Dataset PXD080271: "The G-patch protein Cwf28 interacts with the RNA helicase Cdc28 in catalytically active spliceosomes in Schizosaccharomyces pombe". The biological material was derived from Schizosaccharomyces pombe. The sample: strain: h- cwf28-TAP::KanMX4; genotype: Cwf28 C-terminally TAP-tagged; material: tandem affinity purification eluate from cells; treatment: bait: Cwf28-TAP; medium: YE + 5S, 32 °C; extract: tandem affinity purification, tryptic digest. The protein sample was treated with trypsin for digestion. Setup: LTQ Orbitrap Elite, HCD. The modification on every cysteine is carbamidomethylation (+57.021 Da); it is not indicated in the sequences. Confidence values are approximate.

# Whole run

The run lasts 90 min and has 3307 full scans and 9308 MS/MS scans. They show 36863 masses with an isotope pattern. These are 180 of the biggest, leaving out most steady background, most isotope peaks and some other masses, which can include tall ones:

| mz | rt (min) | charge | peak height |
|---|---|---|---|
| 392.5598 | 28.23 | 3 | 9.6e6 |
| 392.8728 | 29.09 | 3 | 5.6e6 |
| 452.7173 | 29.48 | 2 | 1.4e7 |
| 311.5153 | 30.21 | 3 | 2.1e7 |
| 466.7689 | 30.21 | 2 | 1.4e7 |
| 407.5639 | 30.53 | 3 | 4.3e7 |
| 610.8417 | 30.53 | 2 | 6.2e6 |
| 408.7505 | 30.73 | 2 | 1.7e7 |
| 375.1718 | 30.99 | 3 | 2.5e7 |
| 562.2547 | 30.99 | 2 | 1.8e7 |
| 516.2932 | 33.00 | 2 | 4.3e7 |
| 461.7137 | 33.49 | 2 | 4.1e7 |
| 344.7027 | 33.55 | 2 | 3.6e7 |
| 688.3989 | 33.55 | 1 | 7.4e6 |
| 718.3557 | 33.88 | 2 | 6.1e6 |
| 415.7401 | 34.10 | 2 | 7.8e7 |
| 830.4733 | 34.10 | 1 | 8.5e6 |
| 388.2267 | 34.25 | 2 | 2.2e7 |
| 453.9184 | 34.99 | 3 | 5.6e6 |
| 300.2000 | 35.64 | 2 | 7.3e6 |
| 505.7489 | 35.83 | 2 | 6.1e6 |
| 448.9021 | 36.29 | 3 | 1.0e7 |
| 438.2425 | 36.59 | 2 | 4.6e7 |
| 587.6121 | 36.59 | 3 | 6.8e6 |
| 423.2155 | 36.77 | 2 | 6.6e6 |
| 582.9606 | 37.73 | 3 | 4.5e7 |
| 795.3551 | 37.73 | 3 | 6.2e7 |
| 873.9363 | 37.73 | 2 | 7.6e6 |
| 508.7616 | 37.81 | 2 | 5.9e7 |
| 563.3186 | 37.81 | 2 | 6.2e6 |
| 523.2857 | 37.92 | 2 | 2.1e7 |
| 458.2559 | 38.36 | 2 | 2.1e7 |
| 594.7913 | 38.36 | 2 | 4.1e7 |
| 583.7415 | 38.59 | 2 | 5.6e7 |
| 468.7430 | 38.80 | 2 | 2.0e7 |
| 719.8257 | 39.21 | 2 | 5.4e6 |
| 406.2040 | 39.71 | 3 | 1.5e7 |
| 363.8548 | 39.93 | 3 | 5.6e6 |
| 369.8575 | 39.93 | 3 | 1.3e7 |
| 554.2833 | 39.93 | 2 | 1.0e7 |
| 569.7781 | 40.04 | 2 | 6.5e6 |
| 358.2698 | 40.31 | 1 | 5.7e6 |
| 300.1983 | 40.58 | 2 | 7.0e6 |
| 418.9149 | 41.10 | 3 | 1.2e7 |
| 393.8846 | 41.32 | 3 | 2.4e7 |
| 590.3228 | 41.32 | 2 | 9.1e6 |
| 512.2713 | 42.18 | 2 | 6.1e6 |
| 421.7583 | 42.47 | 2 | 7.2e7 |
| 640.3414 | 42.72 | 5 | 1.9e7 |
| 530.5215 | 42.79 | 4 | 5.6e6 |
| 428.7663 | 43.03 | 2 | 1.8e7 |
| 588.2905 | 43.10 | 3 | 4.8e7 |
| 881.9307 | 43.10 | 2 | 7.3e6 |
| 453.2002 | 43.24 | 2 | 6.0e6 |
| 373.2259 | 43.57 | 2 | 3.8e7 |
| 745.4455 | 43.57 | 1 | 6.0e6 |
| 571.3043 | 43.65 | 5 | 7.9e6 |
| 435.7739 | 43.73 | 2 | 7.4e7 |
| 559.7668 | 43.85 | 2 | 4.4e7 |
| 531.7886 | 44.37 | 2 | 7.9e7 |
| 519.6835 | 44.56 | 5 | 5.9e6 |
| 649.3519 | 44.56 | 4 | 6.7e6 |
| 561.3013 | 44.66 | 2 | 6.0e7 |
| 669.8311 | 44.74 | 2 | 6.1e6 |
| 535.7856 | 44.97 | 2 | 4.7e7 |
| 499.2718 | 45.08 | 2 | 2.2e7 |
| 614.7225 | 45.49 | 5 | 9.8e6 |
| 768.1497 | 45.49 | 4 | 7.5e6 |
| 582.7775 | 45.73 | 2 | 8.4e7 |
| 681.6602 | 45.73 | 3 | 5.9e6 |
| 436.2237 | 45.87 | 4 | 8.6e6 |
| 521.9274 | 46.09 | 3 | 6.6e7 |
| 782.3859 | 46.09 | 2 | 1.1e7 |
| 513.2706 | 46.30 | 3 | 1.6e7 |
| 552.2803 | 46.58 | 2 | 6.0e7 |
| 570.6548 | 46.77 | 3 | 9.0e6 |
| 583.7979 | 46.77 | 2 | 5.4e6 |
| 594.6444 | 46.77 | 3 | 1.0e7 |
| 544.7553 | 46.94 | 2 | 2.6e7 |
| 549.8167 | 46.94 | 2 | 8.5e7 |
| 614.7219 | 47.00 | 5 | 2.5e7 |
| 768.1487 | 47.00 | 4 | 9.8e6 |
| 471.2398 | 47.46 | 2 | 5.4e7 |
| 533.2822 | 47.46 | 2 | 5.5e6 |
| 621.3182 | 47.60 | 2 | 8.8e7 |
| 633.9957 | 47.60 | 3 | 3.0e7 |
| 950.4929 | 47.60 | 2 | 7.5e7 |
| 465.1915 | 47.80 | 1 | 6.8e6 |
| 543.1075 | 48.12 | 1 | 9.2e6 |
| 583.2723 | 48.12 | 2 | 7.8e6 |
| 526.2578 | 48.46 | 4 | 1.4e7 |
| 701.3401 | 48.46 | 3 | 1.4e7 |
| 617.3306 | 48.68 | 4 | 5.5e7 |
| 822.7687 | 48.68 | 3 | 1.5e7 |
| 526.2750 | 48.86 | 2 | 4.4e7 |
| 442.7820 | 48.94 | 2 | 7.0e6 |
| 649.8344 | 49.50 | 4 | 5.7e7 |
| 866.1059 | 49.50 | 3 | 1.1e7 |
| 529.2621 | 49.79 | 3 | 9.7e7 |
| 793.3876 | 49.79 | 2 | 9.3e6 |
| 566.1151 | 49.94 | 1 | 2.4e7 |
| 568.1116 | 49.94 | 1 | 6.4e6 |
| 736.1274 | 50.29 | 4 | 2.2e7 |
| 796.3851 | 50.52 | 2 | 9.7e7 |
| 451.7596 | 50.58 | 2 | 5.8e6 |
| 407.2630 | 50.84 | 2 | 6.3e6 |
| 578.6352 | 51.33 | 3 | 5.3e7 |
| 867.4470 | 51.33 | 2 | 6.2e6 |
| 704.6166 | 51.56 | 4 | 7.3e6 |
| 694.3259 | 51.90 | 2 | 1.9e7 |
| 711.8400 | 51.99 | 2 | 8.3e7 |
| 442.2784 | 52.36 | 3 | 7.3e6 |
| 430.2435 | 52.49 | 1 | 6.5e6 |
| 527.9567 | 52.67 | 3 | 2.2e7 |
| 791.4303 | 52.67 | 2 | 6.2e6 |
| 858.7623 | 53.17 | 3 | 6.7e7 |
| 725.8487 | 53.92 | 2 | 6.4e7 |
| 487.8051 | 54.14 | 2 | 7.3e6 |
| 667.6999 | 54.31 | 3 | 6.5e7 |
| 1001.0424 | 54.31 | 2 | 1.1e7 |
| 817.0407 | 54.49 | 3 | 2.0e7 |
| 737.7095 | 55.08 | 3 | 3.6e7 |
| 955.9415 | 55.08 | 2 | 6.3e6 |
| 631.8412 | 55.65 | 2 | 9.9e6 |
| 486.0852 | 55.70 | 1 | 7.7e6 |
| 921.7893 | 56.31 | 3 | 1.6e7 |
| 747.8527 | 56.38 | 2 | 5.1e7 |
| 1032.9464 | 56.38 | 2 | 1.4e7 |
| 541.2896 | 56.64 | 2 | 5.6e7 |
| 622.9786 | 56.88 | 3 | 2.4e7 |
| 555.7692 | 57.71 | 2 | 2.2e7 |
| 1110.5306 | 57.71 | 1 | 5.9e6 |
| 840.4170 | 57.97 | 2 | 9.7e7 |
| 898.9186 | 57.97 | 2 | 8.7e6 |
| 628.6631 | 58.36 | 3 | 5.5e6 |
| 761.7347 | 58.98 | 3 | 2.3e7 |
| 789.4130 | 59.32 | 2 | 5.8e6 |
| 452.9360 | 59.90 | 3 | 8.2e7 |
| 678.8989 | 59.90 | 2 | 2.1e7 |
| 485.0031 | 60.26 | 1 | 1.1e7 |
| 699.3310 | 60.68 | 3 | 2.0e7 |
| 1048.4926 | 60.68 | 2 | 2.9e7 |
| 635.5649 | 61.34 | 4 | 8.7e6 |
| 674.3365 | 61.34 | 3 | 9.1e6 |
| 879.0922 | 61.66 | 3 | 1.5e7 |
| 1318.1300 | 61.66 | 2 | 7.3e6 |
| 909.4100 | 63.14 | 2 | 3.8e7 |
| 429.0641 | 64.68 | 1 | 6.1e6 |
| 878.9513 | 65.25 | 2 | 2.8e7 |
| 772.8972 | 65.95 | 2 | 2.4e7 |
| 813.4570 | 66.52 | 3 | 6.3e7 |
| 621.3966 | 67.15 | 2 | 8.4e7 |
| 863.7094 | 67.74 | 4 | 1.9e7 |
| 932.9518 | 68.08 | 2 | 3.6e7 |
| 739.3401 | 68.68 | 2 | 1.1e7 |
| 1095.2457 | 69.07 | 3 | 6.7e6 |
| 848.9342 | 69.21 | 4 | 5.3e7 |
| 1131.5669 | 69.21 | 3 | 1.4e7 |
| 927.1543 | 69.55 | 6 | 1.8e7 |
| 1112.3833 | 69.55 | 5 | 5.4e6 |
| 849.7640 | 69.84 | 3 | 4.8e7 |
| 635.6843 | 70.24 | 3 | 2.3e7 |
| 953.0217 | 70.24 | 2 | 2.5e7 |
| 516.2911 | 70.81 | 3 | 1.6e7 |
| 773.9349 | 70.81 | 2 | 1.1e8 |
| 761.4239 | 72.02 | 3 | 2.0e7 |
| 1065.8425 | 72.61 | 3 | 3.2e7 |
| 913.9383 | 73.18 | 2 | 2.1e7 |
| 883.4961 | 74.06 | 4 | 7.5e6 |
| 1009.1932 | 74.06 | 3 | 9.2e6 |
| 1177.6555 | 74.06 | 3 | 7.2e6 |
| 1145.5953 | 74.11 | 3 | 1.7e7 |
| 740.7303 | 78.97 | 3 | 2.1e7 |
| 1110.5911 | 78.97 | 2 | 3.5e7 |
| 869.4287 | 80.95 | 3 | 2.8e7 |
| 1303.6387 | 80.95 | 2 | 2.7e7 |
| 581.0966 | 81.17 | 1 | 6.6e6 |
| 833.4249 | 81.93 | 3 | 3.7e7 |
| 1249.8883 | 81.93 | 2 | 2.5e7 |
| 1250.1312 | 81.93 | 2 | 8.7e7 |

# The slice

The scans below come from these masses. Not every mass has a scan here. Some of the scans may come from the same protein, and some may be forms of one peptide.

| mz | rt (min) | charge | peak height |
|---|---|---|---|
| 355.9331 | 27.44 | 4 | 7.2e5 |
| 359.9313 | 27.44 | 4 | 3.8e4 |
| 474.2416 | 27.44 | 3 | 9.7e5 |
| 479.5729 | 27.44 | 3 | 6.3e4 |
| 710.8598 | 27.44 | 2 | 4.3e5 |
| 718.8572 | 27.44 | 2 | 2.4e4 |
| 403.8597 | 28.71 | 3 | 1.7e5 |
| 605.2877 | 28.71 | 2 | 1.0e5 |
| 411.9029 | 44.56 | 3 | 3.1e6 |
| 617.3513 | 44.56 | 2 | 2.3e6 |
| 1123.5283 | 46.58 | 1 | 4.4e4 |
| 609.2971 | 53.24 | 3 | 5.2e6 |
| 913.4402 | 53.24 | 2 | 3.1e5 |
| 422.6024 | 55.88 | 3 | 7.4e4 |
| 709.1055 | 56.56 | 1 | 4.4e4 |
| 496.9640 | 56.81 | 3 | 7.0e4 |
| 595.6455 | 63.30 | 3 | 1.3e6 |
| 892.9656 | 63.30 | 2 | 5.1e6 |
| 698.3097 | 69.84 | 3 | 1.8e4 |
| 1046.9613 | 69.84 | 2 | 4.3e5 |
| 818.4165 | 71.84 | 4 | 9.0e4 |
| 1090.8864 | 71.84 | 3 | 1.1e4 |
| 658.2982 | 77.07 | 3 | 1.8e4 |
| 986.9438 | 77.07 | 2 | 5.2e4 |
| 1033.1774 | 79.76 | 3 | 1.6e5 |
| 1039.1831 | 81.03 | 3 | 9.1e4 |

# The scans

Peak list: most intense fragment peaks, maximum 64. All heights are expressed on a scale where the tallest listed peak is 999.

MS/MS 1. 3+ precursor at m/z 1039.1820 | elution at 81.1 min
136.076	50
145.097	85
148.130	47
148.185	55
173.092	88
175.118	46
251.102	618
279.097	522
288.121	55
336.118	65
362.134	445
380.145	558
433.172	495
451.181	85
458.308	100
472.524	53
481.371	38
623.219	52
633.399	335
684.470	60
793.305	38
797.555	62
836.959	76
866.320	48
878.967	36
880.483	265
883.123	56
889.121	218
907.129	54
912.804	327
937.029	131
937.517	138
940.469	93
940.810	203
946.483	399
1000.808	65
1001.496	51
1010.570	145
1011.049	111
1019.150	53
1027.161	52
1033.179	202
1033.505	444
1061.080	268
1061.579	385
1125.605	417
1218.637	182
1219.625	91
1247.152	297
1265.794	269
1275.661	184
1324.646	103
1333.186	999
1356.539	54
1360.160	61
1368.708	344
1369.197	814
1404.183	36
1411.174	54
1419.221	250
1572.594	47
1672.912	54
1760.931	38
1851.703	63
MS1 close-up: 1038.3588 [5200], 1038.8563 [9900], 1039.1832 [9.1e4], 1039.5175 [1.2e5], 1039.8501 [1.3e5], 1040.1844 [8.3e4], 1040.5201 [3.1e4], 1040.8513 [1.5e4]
Sequences that fit:
  DYTAN(deam)GGWETFLSYEDPKQDILIGLLR (0.99)
Peak annotations: 136.08 immonium Y; 145.10 int(TA-CO); 173.09 int(TA); 175.12 y1; 251.10 a2; 279.10 b2; 288.12 int(TAN(deam)); 362.13 b3-H2O; 380.15 b3; 433.17 b4-H2O; 451.18 b4; 458.31 y4; 623.22 b6; 633.40 y11^2+; 684.47 y6; 797.56 y7; 836.96 y14^2+; 866.32 b8; 880.48 y15^2+; 912.80 y24^3+; 937.03 y16^2+; 946.48 y25^3+; 1010.57 y17^2+; 1033.18 prec-H2O^3+; 1033.51 prec-NH3^3+; 1061.08 y18^2+; 1061.58 y18^2+ isotope; 1125.61 y19^2+; 1218.64 y20^2+; 1247.15 y21^2+; 1265.79 y11; 1275.66 y22^2+; 1324.65 y23-NH3^2+; 1333.19 y23^2+; 1360.16 y24-NH3^2+; 1368.71 y24^2+; 1369.20 y24^2+ isotope; 1419.22 y25^2+; 1672.91 y14

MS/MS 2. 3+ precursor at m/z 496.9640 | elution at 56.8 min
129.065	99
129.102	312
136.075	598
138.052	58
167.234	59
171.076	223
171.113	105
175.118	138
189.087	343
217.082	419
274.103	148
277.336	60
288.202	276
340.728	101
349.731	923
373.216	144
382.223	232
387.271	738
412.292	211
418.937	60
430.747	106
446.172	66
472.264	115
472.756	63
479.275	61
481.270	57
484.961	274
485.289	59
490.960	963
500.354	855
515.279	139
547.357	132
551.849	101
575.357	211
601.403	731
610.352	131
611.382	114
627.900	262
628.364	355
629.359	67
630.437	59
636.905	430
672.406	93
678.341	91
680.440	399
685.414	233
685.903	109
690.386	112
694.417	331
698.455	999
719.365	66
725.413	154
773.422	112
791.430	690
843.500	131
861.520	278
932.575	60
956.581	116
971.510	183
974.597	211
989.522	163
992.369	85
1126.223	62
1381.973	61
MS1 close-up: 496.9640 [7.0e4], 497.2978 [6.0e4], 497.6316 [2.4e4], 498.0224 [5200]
Sequences that fit:
  TDGLKLYPTLVIR (0.99)
Peak annotations: 136.08 immonium Y; 171.11 int(GL); 175.12 y1; 189.09 a2; 217.08 b2; 274.10 b3; 288.20 y2; 340.73 y6-H2O^2+; 349.73 y6^2+; 387.27 y3; 412.29 int(GLKL); 490.96 prec-H2O^3+; 500.35 y4; 515.28 b5; 551.85 y9^2+; 601.40 y5; 610.35 b6-H2O; 627.90 y11-H2O^2+; 628.36 b6; 636.91 y11^2+; 680.44 y6-H2O; 685.41 y12-H2O^2+; 685.90 y12-NH3^2+; 694.42 y12^2+; 698.46 y6; 773.42 b7-H2O; 791.43 b7; 843.50 y7-H2O; 861.52 y7; 956.58 y8-H2O; 971.51 b9-H2O; 974.60 y8; 989.52 b9

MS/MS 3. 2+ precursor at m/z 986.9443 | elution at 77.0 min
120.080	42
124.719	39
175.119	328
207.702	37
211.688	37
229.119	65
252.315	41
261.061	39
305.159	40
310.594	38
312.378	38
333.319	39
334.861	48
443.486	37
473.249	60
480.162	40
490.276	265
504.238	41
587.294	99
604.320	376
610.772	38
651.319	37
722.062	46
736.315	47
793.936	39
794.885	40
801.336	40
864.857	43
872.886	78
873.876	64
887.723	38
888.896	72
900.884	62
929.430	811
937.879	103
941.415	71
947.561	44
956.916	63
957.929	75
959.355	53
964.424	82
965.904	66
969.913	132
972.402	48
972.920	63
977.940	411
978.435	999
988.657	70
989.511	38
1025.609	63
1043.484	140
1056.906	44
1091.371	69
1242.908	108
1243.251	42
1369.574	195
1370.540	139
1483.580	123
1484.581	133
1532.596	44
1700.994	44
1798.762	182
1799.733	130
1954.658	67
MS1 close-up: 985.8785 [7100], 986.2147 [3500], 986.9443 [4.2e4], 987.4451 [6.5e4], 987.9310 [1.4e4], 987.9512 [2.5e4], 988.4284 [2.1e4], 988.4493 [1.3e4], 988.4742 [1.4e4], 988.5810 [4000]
Sequences that fit:
  DIFQFQEYFENPAFR, carrying a sodium ion in place of a proton (+21.982 Da) at an undetermined site (0.90)
Peak annotations: 120.08 immonium F; 175.12 y1; 229.12 b2; 305.16 y2-NH3; 473.25 y4-NH3; 490.28 y4; 504.24 b4; 587.29 y5-NH3; 604.32 y5; 651.32 b5; 872.89 y13^2+; 929.43 y14^2+; 977.94 prec-H2O^2+; 978.44 prec-NH3^2+; 1043.48 y8; 1369.57 b10; 1798.76 b14

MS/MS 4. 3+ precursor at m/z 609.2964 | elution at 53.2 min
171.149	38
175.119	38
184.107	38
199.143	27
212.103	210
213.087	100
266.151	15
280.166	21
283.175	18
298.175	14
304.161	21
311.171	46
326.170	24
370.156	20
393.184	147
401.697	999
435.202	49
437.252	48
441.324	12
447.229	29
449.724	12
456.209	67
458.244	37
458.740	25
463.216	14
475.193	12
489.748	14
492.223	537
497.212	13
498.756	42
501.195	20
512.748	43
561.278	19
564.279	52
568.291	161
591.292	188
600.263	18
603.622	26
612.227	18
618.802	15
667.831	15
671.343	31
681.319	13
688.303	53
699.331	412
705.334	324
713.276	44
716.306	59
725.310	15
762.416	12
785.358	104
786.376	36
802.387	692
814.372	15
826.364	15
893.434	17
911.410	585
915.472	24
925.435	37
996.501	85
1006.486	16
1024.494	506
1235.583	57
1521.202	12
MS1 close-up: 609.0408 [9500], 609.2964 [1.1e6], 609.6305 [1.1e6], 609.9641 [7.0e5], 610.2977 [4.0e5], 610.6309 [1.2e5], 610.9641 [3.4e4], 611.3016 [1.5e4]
Sequences that fit:
  VVTHMMPDLPNVGMER (0.99)
Peak annotations: 171.15 a2; 175.12 y1; 184.11 int(PN-CO); 199.14 b2; 212.10 int(PN); 213.09 int(PD); 304.16 y2; 311.17 int(PNV); 326.17 int(PDL); 370.16 int(THM); 393.18 y7-NH3^2+; 401.70 y7^2+; 435.20 y3; 437.25 b4; 449.72 y8-NH3^2+; 456.21 b8^2+; 458.24 y8^2+; 475.19 y4-NH3; 492.22 y4; 501.20 int(THMM); 512.75 b9^2+; 561.28 b10^2+; 564.28 y10^2+; 568.29 b5; 591.29 y5; 603.62 prec-NH3^3+; 667.83 b12^2+; 681.32 b6-H2O; 688.30 y6-NH3; 699.33 b6; 705.33 y6; 785.36 y7-NH3; 802.39 y7; 814.37 y14^2+; 911.41 b8; 915.47 y8; 996.50 a9; 1006.49 b9-H2O; 1024.49 b9; 1235.58 b11

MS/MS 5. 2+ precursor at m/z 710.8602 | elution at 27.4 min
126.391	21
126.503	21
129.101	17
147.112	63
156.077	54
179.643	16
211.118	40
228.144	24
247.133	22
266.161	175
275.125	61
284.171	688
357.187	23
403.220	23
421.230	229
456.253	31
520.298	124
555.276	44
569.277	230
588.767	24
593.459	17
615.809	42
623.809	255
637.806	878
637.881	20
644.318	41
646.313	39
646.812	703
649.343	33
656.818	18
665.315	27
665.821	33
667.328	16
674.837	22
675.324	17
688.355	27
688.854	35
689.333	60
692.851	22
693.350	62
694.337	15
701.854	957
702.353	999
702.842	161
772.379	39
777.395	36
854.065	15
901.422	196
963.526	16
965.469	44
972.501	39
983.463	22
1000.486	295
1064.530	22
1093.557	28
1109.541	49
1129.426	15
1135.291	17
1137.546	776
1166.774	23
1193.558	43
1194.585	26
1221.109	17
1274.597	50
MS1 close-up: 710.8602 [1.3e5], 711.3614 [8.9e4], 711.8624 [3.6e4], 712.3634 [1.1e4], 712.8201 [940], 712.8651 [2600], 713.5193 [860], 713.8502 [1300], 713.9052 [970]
Sequences that fit:
  AREVGMQEVHHK (0.99)
Peak annotations: 129.10 y1-H2O; 147.11 y1; 211.12 b2-NH3; 228.14 b2; 266.16 y2-H2O; 275.13 int(HH); 284.17 y2; 357.19 b3; 403.22 y3-H2O; 421.23 y3; 456.25 b4; 520.30 y4; 569.28 b10^2+; 588.77 y10-NH3^2+; 637.81 b11^2+; 644.32 b6; 649.34 y5; 701.85 prec-H2O^2+; 702.35 prec-NH3^2+; 772.38 b7; 777.40 y6; 901.42 b8; 965.47 y8; 983.46 b9-NH3; 1000.49 b9; 1064.53 y9; 1137.55 b10; 1193.56 y10; 1274.60 b11

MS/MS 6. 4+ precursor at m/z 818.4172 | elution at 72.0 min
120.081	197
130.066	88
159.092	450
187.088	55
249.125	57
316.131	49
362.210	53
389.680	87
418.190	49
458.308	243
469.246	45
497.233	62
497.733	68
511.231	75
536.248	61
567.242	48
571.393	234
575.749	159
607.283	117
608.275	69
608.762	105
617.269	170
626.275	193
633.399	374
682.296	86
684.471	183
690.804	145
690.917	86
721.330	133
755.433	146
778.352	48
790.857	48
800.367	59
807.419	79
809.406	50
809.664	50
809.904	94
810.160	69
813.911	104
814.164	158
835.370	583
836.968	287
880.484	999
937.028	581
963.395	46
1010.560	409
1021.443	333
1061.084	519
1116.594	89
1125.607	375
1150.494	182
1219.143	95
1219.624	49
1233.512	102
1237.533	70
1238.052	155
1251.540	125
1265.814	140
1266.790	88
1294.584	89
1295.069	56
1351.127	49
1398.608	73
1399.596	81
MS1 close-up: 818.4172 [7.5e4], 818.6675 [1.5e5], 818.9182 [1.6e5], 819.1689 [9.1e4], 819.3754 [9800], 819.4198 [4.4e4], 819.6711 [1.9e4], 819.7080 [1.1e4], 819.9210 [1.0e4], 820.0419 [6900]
Against scan 1, the neutral mass is about 155.12 Da heavier. Recurring here: that scan's y6, y11^2+, y14^2+, y15^2+, y16^2+, y17^2+, y18^2+ and y19^2+. Shifted by that mass: scan 1's b6 to 778.35 (b7 here), b8 to 1021.44 (b9 here).
Sequences that fit:
  RDYTANGGWETFLSYEDPKQDILIGLLR (0.99)
Peak annotations: 120.08 immonium F; 159.09 immonium W; 249.13 int(TF); 316.13 int(WE); 362.21 int(TFL); 389.68 b7^2+; 418.19 b8^2+; 458.31 y4; 511.23 b9^2+; 536.25 b4; 567.24 b10-NH3^2+; 571.39 y5; 575.75 b10^2+; 607.28 b5; 617.27 b11-H2O^2+; 626.28 b11^2+; 633.40 y11^2+; 684.47 y6; 690.80 b12-H2O^2+; 690.92 y12^2+; 721.33 b6; 755.43 y13^2+; 778.35 b7; 790.86 b14-H2O^2+; 813.91 prec-H2O^4+; 814.16 prec-NH3^4+; 835.37 b8; 836.97 y14^2+; 880.48 y15^2+; 937.03 y16^2+; 1010.56 y17^2+; 1021.44 b9; 1061.08 y18^2+; 1116.59 y19-H2O^2+; 1125.61 y19^2+; 1150.49 b10; 1237.53 b21^2+; 1251.54 b11; 1398.61 b12

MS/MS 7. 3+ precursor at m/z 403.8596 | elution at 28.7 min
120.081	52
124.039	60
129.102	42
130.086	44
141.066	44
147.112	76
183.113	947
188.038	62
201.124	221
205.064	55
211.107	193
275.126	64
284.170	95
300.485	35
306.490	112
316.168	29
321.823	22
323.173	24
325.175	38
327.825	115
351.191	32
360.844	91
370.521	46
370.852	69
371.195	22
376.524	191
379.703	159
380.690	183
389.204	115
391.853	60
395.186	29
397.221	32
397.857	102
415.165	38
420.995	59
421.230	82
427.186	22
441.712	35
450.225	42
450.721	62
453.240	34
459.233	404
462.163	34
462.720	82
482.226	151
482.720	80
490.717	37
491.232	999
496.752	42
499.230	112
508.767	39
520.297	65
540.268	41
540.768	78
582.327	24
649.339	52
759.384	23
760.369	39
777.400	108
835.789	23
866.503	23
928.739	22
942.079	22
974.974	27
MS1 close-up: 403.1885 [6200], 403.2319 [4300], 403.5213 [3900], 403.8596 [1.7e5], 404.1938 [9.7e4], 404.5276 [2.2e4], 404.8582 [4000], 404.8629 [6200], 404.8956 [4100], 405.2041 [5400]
Against scan 5, the neutral mass is about 211.15 Da lighter. The peaks in common include that scan's y1, y2, y3, y4, y5 and y6.
Sequences that fit:
  EVGM(ox)QEVHHK (0.99)
Peak annotations: 129.10 y1-H2O; 130.09 y1-NH3; 147.11 y1; 201.12 a2; 205.06 int(GM(ox)); 211.11 b2-H2O; 275.13 int(HH); 284.17 y2; 316.17 y5-H2O^2+; 325.18 y5^2+; 327.83 y8^3+; 360.84 y9^3+; 380.69 y6-NH3^2+; 389.20 y6^2+; 397.86 prec-H2O^3+; 415.17 b4-H2O; 421.23 y3; 459.23 y8-CH4SO^2+; 462.16 int(GM(ox)QE); 462.72 y7^2+; 482.23 y8-H2O^2+; 482.72 y8-NH3^2+; 491.23 y8^2+; 508.77 y9-CH4SO^2+; 520.30 y4; 540.77 y9^2+; 649.34 y5; 759.38 y6-H2O; 760.37 y6-NH3; 777.40 y6

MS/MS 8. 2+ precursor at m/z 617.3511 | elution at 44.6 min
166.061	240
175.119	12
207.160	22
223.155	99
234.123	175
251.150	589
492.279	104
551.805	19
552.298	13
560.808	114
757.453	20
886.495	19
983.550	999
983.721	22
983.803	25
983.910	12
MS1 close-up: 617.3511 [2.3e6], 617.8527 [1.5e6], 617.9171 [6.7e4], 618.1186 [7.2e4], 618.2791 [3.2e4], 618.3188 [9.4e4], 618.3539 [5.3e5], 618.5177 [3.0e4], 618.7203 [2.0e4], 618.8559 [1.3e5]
Sequences that fit:
  IHPEQVELLR (0.99)
Peak annotations: 175.12 y1; 223.16 a2; 251.15 b2; 492.28 y8^2+; 551.81 y9-H2O^2+; 552.30 y9-NH3^2+; 560.81 y9^2+; 757.45 y6; 886.50 y7; 983.55 y8

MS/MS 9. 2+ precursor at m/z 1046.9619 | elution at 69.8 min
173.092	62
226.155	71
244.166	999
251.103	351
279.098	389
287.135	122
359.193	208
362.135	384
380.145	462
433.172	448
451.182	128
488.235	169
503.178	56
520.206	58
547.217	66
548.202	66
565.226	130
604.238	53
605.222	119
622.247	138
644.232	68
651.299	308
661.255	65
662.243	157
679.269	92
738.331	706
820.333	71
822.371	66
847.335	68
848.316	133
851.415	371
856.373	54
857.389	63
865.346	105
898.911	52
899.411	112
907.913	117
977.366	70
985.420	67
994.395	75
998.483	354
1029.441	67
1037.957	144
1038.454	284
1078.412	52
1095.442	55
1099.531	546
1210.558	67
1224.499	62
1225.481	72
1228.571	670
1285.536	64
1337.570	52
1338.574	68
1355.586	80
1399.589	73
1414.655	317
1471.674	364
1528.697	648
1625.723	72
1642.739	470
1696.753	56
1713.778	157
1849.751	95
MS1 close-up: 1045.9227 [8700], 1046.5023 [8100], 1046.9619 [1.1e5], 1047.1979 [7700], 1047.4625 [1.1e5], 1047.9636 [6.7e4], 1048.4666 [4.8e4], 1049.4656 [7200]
Compared with scan 1, the neutral mass is about 1022.61 Da lighter. Recurring here: that scan's b2, b3 and b4. Shifted by that mass, divided by the ion's charge: scan 1's y24^2+ to 857.39 (y15^2+ here), y25^2+ to 907.91 (y16^2+ here).
Sequences that fit:
  DYTANGGWETFLSYEDPK (0.99)
Peak annotations: 173.09 int(TA); 226.16 y2-H2O; 244.17 y2; 251.10 a2; 279.10 b2; 287.14 int(TAN); 359.19 y3; 362.14 b3-H2O; 380.15 b3; 433.17 b4-H2O; 451.18 b4; 488.24 y4; 547.22 b5-H2O; 548.20 b5-NH3; 565.23 b5; 604.24 b6-H2O; 605.22 b6-NH3; 622.25 b6; 651.30 y5; 661.26 b7-H2O; 662.24 b7-NH3; 679.27 b7; 738.33 y6; 847.34 b8-H2O; 848.32 b8-NH3; 851.42 y7; 857.39 y15^2+; 865.35 b8; 898.91 y16-H2O^2+; 899.41 y16-NH3^2+; 907.91 y16^2+; 977.37 b9-NH3; 994.40 b9; 998.48 y8; 1037.96 prec-H2O^2+; 1038.45 prec-NH3^2+; 1078.41 b10-NH3; 1095.44 b10; 1099.53 y9; 1210.56 y10-H2O; 1224.50 b11-H2O; 1225.48 b11-NH3; 1228.57 y10; 1337.57 b12-H2O; 1338.57 b12-NH3; 1355.59 b12; 1414.66 y11; 1471.67 y12; 1528.70 y13; 1625.72 y14-NH3; 1642.74 y14; 1696.75 y15-NH3; 1713.78 y15; 1849.75 b16

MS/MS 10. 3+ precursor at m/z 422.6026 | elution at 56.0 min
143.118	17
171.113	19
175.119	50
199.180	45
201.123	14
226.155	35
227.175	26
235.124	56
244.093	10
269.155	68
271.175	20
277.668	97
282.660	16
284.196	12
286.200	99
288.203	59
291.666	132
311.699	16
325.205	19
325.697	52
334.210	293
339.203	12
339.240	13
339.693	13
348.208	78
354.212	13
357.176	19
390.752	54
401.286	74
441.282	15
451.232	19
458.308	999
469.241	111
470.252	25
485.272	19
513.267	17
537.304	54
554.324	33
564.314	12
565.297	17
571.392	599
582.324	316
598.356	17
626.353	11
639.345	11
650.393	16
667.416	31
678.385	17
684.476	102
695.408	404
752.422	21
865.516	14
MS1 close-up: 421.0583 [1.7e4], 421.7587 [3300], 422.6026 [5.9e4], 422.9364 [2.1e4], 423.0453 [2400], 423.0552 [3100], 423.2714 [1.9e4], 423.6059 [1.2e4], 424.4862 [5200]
Against scan 6, the neutral mass is about 2004.85 Da lighter. The peaks in common include that scan's y4, y5 and y6.
Sequences that fit:
  PKQDILIGLLR (0.99)
Peak annotations: 143.12 int(IG-CO); 171.11 int(IG); 175.12 y1; 199.18 int(IL-CO); 226.16 b2; 227.18 int(IL); 235.12 b4^2+; 244.09 int(QD); 271.18 y2-NH3; 282.66 b5-H2O^2+; 284.20 int(LIG); 286.20 y5^2+; 288.20 y2; 291.67 b5^2+; 339.20 b6-H2O^2+; 339.69 b6-NH3^2+; 348.21 b6^2+; 354.21 b3; 357.18 int(QDI); 401.29 y3; 441.28 y4-NH3; 451.23 b4-H2O; 458.31 y4; 469.24 b4; 485.27 int(KQDI); 564.31 b5-H2O; 565.30 b5-NH3; 571.39 y5; 582.32 b5; 667.42 a6; 678.39 b6-NH3; 684.48 y6; 695.41 b6; 865.52 b8

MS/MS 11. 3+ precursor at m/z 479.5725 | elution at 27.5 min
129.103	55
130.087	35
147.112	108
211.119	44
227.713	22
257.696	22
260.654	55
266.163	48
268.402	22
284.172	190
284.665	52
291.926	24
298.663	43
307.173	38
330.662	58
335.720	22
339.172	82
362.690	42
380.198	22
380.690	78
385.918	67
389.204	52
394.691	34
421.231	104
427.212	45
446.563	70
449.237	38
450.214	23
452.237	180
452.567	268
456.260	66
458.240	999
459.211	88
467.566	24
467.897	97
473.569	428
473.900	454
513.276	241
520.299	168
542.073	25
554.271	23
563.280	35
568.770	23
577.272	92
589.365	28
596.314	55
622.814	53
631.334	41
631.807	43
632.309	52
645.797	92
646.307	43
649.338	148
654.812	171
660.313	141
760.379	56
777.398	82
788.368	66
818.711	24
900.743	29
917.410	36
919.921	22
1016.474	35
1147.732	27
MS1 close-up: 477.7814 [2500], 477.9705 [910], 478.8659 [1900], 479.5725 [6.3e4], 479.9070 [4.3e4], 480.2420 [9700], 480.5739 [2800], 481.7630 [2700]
Relative to scan 5, the neutral mass is about 15.99 Da heavier. Recurring here: that scan's b4, y1, y2, y3, y4, y5 and y6. Moved by the same mass, divided by the ion's charge: scan 5's b6 to 660.31, b7 to 788.37, b8 to 917.41, b9 to 1016.47, b10^2+ to 577.27.
Sequences that fit:
  AREVGM(ox)QEVHHK (0.99)
Peak annotations: 129.10 y1-H2O; 130.09 y1-NH3; 147.11 y1; 211.12 y3^2+; 260.65 y4^2+; 266.16 y2-H2O; 284.17 y2; 330.66 b6^2+; 339.17 b3-H2O; 380.20 y6-H2O^2+; 380.69 y6-NH3^2+; 389.20 y6^2+; 394.69 b7^2+; 421.23 y3; 450.21 b8-H2O^2+; 456.26 b4; 458.24 prec-CH4SO^3+; 459.21 b8^2+; 473.57 prec-H2O^3+; 473.90 prec-NH3^3+; 513.28 b5; 520.30 y4; 568.77 b10-NH3^2+; 577.27 b10^2+; 596.31 b6-CH4SO; 631.33 y5-H2O; 632.31 y5-NH3; 645.80 b11^2+; 649.34 y5; 660.31 b6; 760.38 y6-NH3; 777.40 y6; 788.37 b7; 917.41 b8; 1016.47 b9

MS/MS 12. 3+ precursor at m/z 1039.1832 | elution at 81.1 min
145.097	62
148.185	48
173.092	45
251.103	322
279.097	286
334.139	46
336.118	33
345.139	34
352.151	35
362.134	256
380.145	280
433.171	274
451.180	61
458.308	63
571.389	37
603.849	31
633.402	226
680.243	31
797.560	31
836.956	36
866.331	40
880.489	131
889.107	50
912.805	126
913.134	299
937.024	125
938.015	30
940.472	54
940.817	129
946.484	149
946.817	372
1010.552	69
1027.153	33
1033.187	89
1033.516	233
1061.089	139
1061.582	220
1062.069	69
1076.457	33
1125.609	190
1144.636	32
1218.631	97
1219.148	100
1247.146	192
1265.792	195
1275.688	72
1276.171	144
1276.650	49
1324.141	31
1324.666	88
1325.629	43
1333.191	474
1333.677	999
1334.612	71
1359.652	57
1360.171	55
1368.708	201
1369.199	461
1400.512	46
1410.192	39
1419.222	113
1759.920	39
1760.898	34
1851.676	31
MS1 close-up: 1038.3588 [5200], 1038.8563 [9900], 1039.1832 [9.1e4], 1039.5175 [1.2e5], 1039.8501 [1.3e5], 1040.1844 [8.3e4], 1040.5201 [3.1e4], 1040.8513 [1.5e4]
The same precursor as scan 1 and at about the same time. Recurring here: that scan's y20^2+, y21^2+, y22^2+, y23^2+, y24^2+, y24^3+, y25^2+ and y25^3+.
Sequences that fit:
  DYTAN(deam)GGWETFLSYEDPKQDILIGLLR (0.80)
Peak annotations: 145.10 int(TA-CO); 173.09 int(TA); 251.10 a2; 279.10 b2; 345.14 int(TAN(deam)G); 352.15 a3; 362.13 b3-H2O; 380.15 b3; 433.17 b4-H2O; 451.18 b4; 458.31 y4; 571.39 y5; 633.40 y11^2+; 680.24 b7; 797.56 y7; 836.96 y14^2+; 866.33 b8; 880.49 y15^2+; 912.81 y24^3+; 913.13 y24^3+ isotope; 937.02 y16^2+; 946.48 y25^3+; 946.82 y25^3+ isotope; 1010.55 y17^2+; 1033.19 prec-H2O^3+; 1033.52 prec-NH3^3+; 1061.09 y18^2+; 1061.58 y18^2+ isotope; 1125.61 y19^2+; 1218.63 y20^2+; 1247.15 y21^2+; 1265.79 y11; 1275.69 y22^2+; 1324.67 y23-NH3^2+; 1333.19 y23^2+; 1360.17 y24-NH3^2+; 1368.71 y24^2+; 1369.20 y24^2+ isotope; 1410.19 y25-H2O^2+; 1419.22 y25^2+

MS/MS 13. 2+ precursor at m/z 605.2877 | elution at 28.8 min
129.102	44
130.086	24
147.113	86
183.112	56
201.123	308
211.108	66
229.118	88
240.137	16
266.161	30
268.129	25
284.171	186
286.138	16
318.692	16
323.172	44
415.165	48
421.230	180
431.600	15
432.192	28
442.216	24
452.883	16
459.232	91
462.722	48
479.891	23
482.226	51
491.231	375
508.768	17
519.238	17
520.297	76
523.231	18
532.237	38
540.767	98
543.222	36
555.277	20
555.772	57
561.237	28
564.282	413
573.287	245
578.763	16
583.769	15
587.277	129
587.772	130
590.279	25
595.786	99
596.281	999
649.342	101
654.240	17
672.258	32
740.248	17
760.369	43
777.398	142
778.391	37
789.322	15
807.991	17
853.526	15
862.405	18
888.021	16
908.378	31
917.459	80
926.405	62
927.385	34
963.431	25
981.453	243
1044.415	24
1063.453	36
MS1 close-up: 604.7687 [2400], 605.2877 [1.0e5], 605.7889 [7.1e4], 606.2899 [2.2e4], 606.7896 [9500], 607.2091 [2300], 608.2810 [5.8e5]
The same neutral mass as scan 7, at another charge and at about the same time. Shared peaks include scan 7's y2, y3, y4, y5, y6, y7^2+, y8^2+ and y9^2+.
Sequences that fit:
  EVGM(ox)QEVHHK (0.99)
Peak annotations: 129.10 y1-H2O; 130.09 y1-NH3; 147.11 y1; 201.12 a2; 211.11 b2-H2O; 229.12 b2; 266.16 y2-H2O; 268.13 b3-H2O; 284.17 y2; 286.14 b3; 415.17 b4-H2O; 421.23 y3; 432.19 int(VGM(ox)Q); 459.23 y8-CH4SO^2+; 462.72 y7^2+; 482.23 y8-H2O^2+; 491.23 y8^2+; 508.77 y9-CH4SO^2+; 520.30 y4; 523.23 b9-H2O^2+; 532.24 b9^2+; 540.77 y9^2+; 543.22 b5-H2O; 561.24 b5; 573.29 prec-CH4SO^2+; 596.28 prec-H2O^2+; 649.34 y5; 672.26 b6-H2O; 760.37 y6-NH3; 777.40 y6; 862.41 b8-CH4SO; 908.38 b8-H2O; 917.46 y8-CH4SO; 926.41 b8; 963.43 y8-H2O; 981.45 y8; 1063.45 b9

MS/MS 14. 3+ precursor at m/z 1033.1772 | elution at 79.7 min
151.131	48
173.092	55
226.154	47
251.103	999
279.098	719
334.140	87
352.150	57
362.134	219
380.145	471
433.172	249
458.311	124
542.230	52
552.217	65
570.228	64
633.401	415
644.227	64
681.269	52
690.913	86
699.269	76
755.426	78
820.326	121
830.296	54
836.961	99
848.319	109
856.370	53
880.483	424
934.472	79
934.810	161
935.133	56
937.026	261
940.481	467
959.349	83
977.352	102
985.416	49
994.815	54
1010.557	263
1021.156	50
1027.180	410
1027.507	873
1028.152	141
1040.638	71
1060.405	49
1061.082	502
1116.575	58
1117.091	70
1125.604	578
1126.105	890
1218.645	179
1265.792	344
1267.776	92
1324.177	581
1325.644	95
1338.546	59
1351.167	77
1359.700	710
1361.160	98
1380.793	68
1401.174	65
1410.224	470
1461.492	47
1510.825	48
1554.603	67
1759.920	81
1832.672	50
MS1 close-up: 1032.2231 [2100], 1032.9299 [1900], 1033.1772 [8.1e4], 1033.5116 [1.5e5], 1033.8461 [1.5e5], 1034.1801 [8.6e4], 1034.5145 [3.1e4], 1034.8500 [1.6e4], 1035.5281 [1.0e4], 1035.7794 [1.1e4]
Relative to scan 1, the neutral mass is about 18.01 Da lighter. Shared peaks include scan 1's y11^2+, y14^2+, y15^2+, y16^2+, y17^2+, y18^2+, y19^2+ and y20^2+. Moved by the same mass, divided by the ion's charge: that scan's b8 to 848.32, y23^2+ to 1324.18, y24^2+ to 1359.70, y25^2+ to 1410.22, y25^3+ to 940.48.
Sequences that fit:
  DYTAN(-nh3)GGWETFLSYEDPKQDILIGLLR (0.70)
Peak annotations: 173.09 int(TA); 226.15 int(PK); 251.10 a2; 279.10 b2; 352.15 a3; 362.13 b3-H2O; 380.15 b3; 433.17 b4-H2O; 458.31 y4; 633.40 y11^2+; 644.23 b7-H2O; 690.91 y12^2+; 755.43 y13^2+; 820.33 a8; 830.30 b8-H2O; 836.96 y14^2+; 848.32 b8; 880.48 y15^2+; 937.03 y16^2+; 940.48 y25^3+; 959.35 b9-H2O; 977.35 b9; 1010.56 y17^2+; 1027.18 prec-H2O^3+; 1027.51 prec-NH3^3+; 1040.64 y9; 1060.41 b10-H2O; 1061.08 y18^2+; 1117.09 y19-NH3^2+; 1125.60 y19^2+; 1126.11 y19^2+ isotope; 1218.65 y20^2+; 1265.79 y11; 1324.18 y23^2+; 1338.55 b12; 1351.17 y24-NH3^2+; 1359.70 y24^2+; 1410.22 y25^2+

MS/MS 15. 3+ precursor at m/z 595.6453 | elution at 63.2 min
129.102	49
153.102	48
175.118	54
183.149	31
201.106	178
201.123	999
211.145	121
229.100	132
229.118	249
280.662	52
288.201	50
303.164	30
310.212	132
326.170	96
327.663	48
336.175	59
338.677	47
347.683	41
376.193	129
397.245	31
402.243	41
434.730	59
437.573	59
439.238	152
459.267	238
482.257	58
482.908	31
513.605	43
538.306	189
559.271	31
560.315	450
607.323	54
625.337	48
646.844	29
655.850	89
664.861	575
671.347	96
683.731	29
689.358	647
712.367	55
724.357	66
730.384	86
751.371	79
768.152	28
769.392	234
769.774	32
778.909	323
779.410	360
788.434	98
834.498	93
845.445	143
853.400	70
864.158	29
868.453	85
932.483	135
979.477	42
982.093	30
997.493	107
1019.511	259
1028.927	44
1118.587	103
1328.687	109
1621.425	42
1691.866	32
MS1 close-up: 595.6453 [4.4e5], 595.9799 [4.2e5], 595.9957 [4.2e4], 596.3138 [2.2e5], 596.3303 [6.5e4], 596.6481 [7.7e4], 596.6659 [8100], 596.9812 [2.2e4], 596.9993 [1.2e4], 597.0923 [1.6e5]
Sequences that fit:
  DIPMPLVSSGVETGNLR (0.99)
Peak annotations: 175.12 y1; 183.15 int(IP-CO); 201.11 int(PM-CO); 201.12 a2; 211.15 int(IP); 229.10 int(PM); 229.12 b2; 280.66 y5^2+; 288.20 y2; 310.21 int(PLV); 326.17 b3; 336.18 y6-H2O^2+; 397.25 int(PLVS); 402.24 y3; 439.24 int(IPMP); 459.27 y4; 538.31 int(PMPLV); 560.32 y5; 607.32 y12-H2O^2+; 625.34 int(PMPLVS); 655.85 y13-H2O^2+; 664.86 y13^2+; 671.35 y6-H2O; 689.36 y6; 730.38 y14^2+; 778.91 y15^2+; 779.41 y15^2+ isotope; 788.43 y7; 845.45 y8; 932.48 y9; 979.48 b10-H2O; 997.49 b10; 1019.51 y10; 1118.59 y11

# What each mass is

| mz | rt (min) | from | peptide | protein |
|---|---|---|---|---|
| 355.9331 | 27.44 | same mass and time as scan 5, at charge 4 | AREVGMQEVHHK | elp3 |
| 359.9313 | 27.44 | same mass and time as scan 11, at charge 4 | AREVGM(ox)QEVHHK | elp3 |
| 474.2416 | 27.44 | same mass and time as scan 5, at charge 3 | AREVGMQEVHHK | elp3 |
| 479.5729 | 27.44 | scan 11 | AREVGM(ox)QEVHHK | elp3 |
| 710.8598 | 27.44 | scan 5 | AREVGMQEVHHK | elp3 |
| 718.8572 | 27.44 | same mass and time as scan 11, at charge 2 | AREVGM(ox)QEVHHK | elp3 |
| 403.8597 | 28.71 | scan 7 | EVGM(ox)QEVHHK | elp3 |
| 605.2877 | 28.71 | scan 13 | EVGM(ox)QEVHHK | elp3 |
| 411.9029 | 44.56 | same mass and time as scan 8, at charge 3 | IHPEQVELLR | elp3 |
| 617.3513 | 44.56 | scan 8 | IHPEQVELLR | elp3 |
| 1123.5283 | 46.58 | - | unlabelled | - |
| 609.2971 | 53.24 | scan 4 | VVTHMMPDLPNVGMER | elp3 |
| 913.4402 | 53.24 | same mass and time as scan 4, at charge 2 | VVTHMMPDLPNVGMER | elp3 |
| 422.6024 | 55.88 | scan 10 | PKQDILIGLLR | elp3 |
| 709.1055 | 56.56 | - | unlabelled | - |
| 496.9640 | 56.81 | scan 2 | TDGLKLYPTLVIR | elp3 |
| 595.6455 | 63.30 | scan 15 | DIPMPLVSSGVETGNLR | elp3 |
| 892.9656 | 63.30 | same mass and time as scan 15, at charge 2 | DIPMPLVSSGVETGNLR | elp3 |
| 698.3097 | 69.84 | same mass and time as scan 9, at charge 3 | DYTANGGWETFLSYEDPK | elp3 |
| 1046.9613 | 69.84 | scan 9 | DYTANGGWETFLSYEDPK | elp3 |
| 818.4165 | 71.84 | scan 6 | RDYTANGGWETFLSYEDPKQDILIGLLR | elp3 |
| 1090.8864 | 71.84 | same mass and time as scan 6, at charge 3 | RDYTANGGWETFLSYEDPKQDILIGLLR | elp3 |
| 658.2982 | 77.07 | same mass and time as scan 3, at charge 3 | DIFQFQEYFENPAFR with a sodium ion in place of a proton (+21.982 Da) (unlocalised) | elp3 |
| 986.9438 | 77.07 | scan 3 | DIFQFQEYFENPAFR plus a sodium ion in place of a proton (+21.982 Da), site not determined | elp3 |
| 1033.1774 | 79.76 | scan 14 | DYTAN(-nh3)GGWETFLSYEDPKQDILIGLLR (uncertain) | elp3, if the peptide is right |
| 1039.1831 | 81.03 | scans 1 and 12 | DYTAN(deam)GGWETFLSYEDPKQDILIGLLR | elp3 |

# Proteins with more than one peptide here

- Scans 1, 2, 3, 4, 5, 6, 7, 8, 9, 10, 11, 13 and 15: 11 peptides of Elongator complex protein 3 (elp3, O14023). These scans cover residues 278-321, 365-381 and 400-449 of its 544 residues. Scans 12 and 14 may belong here too.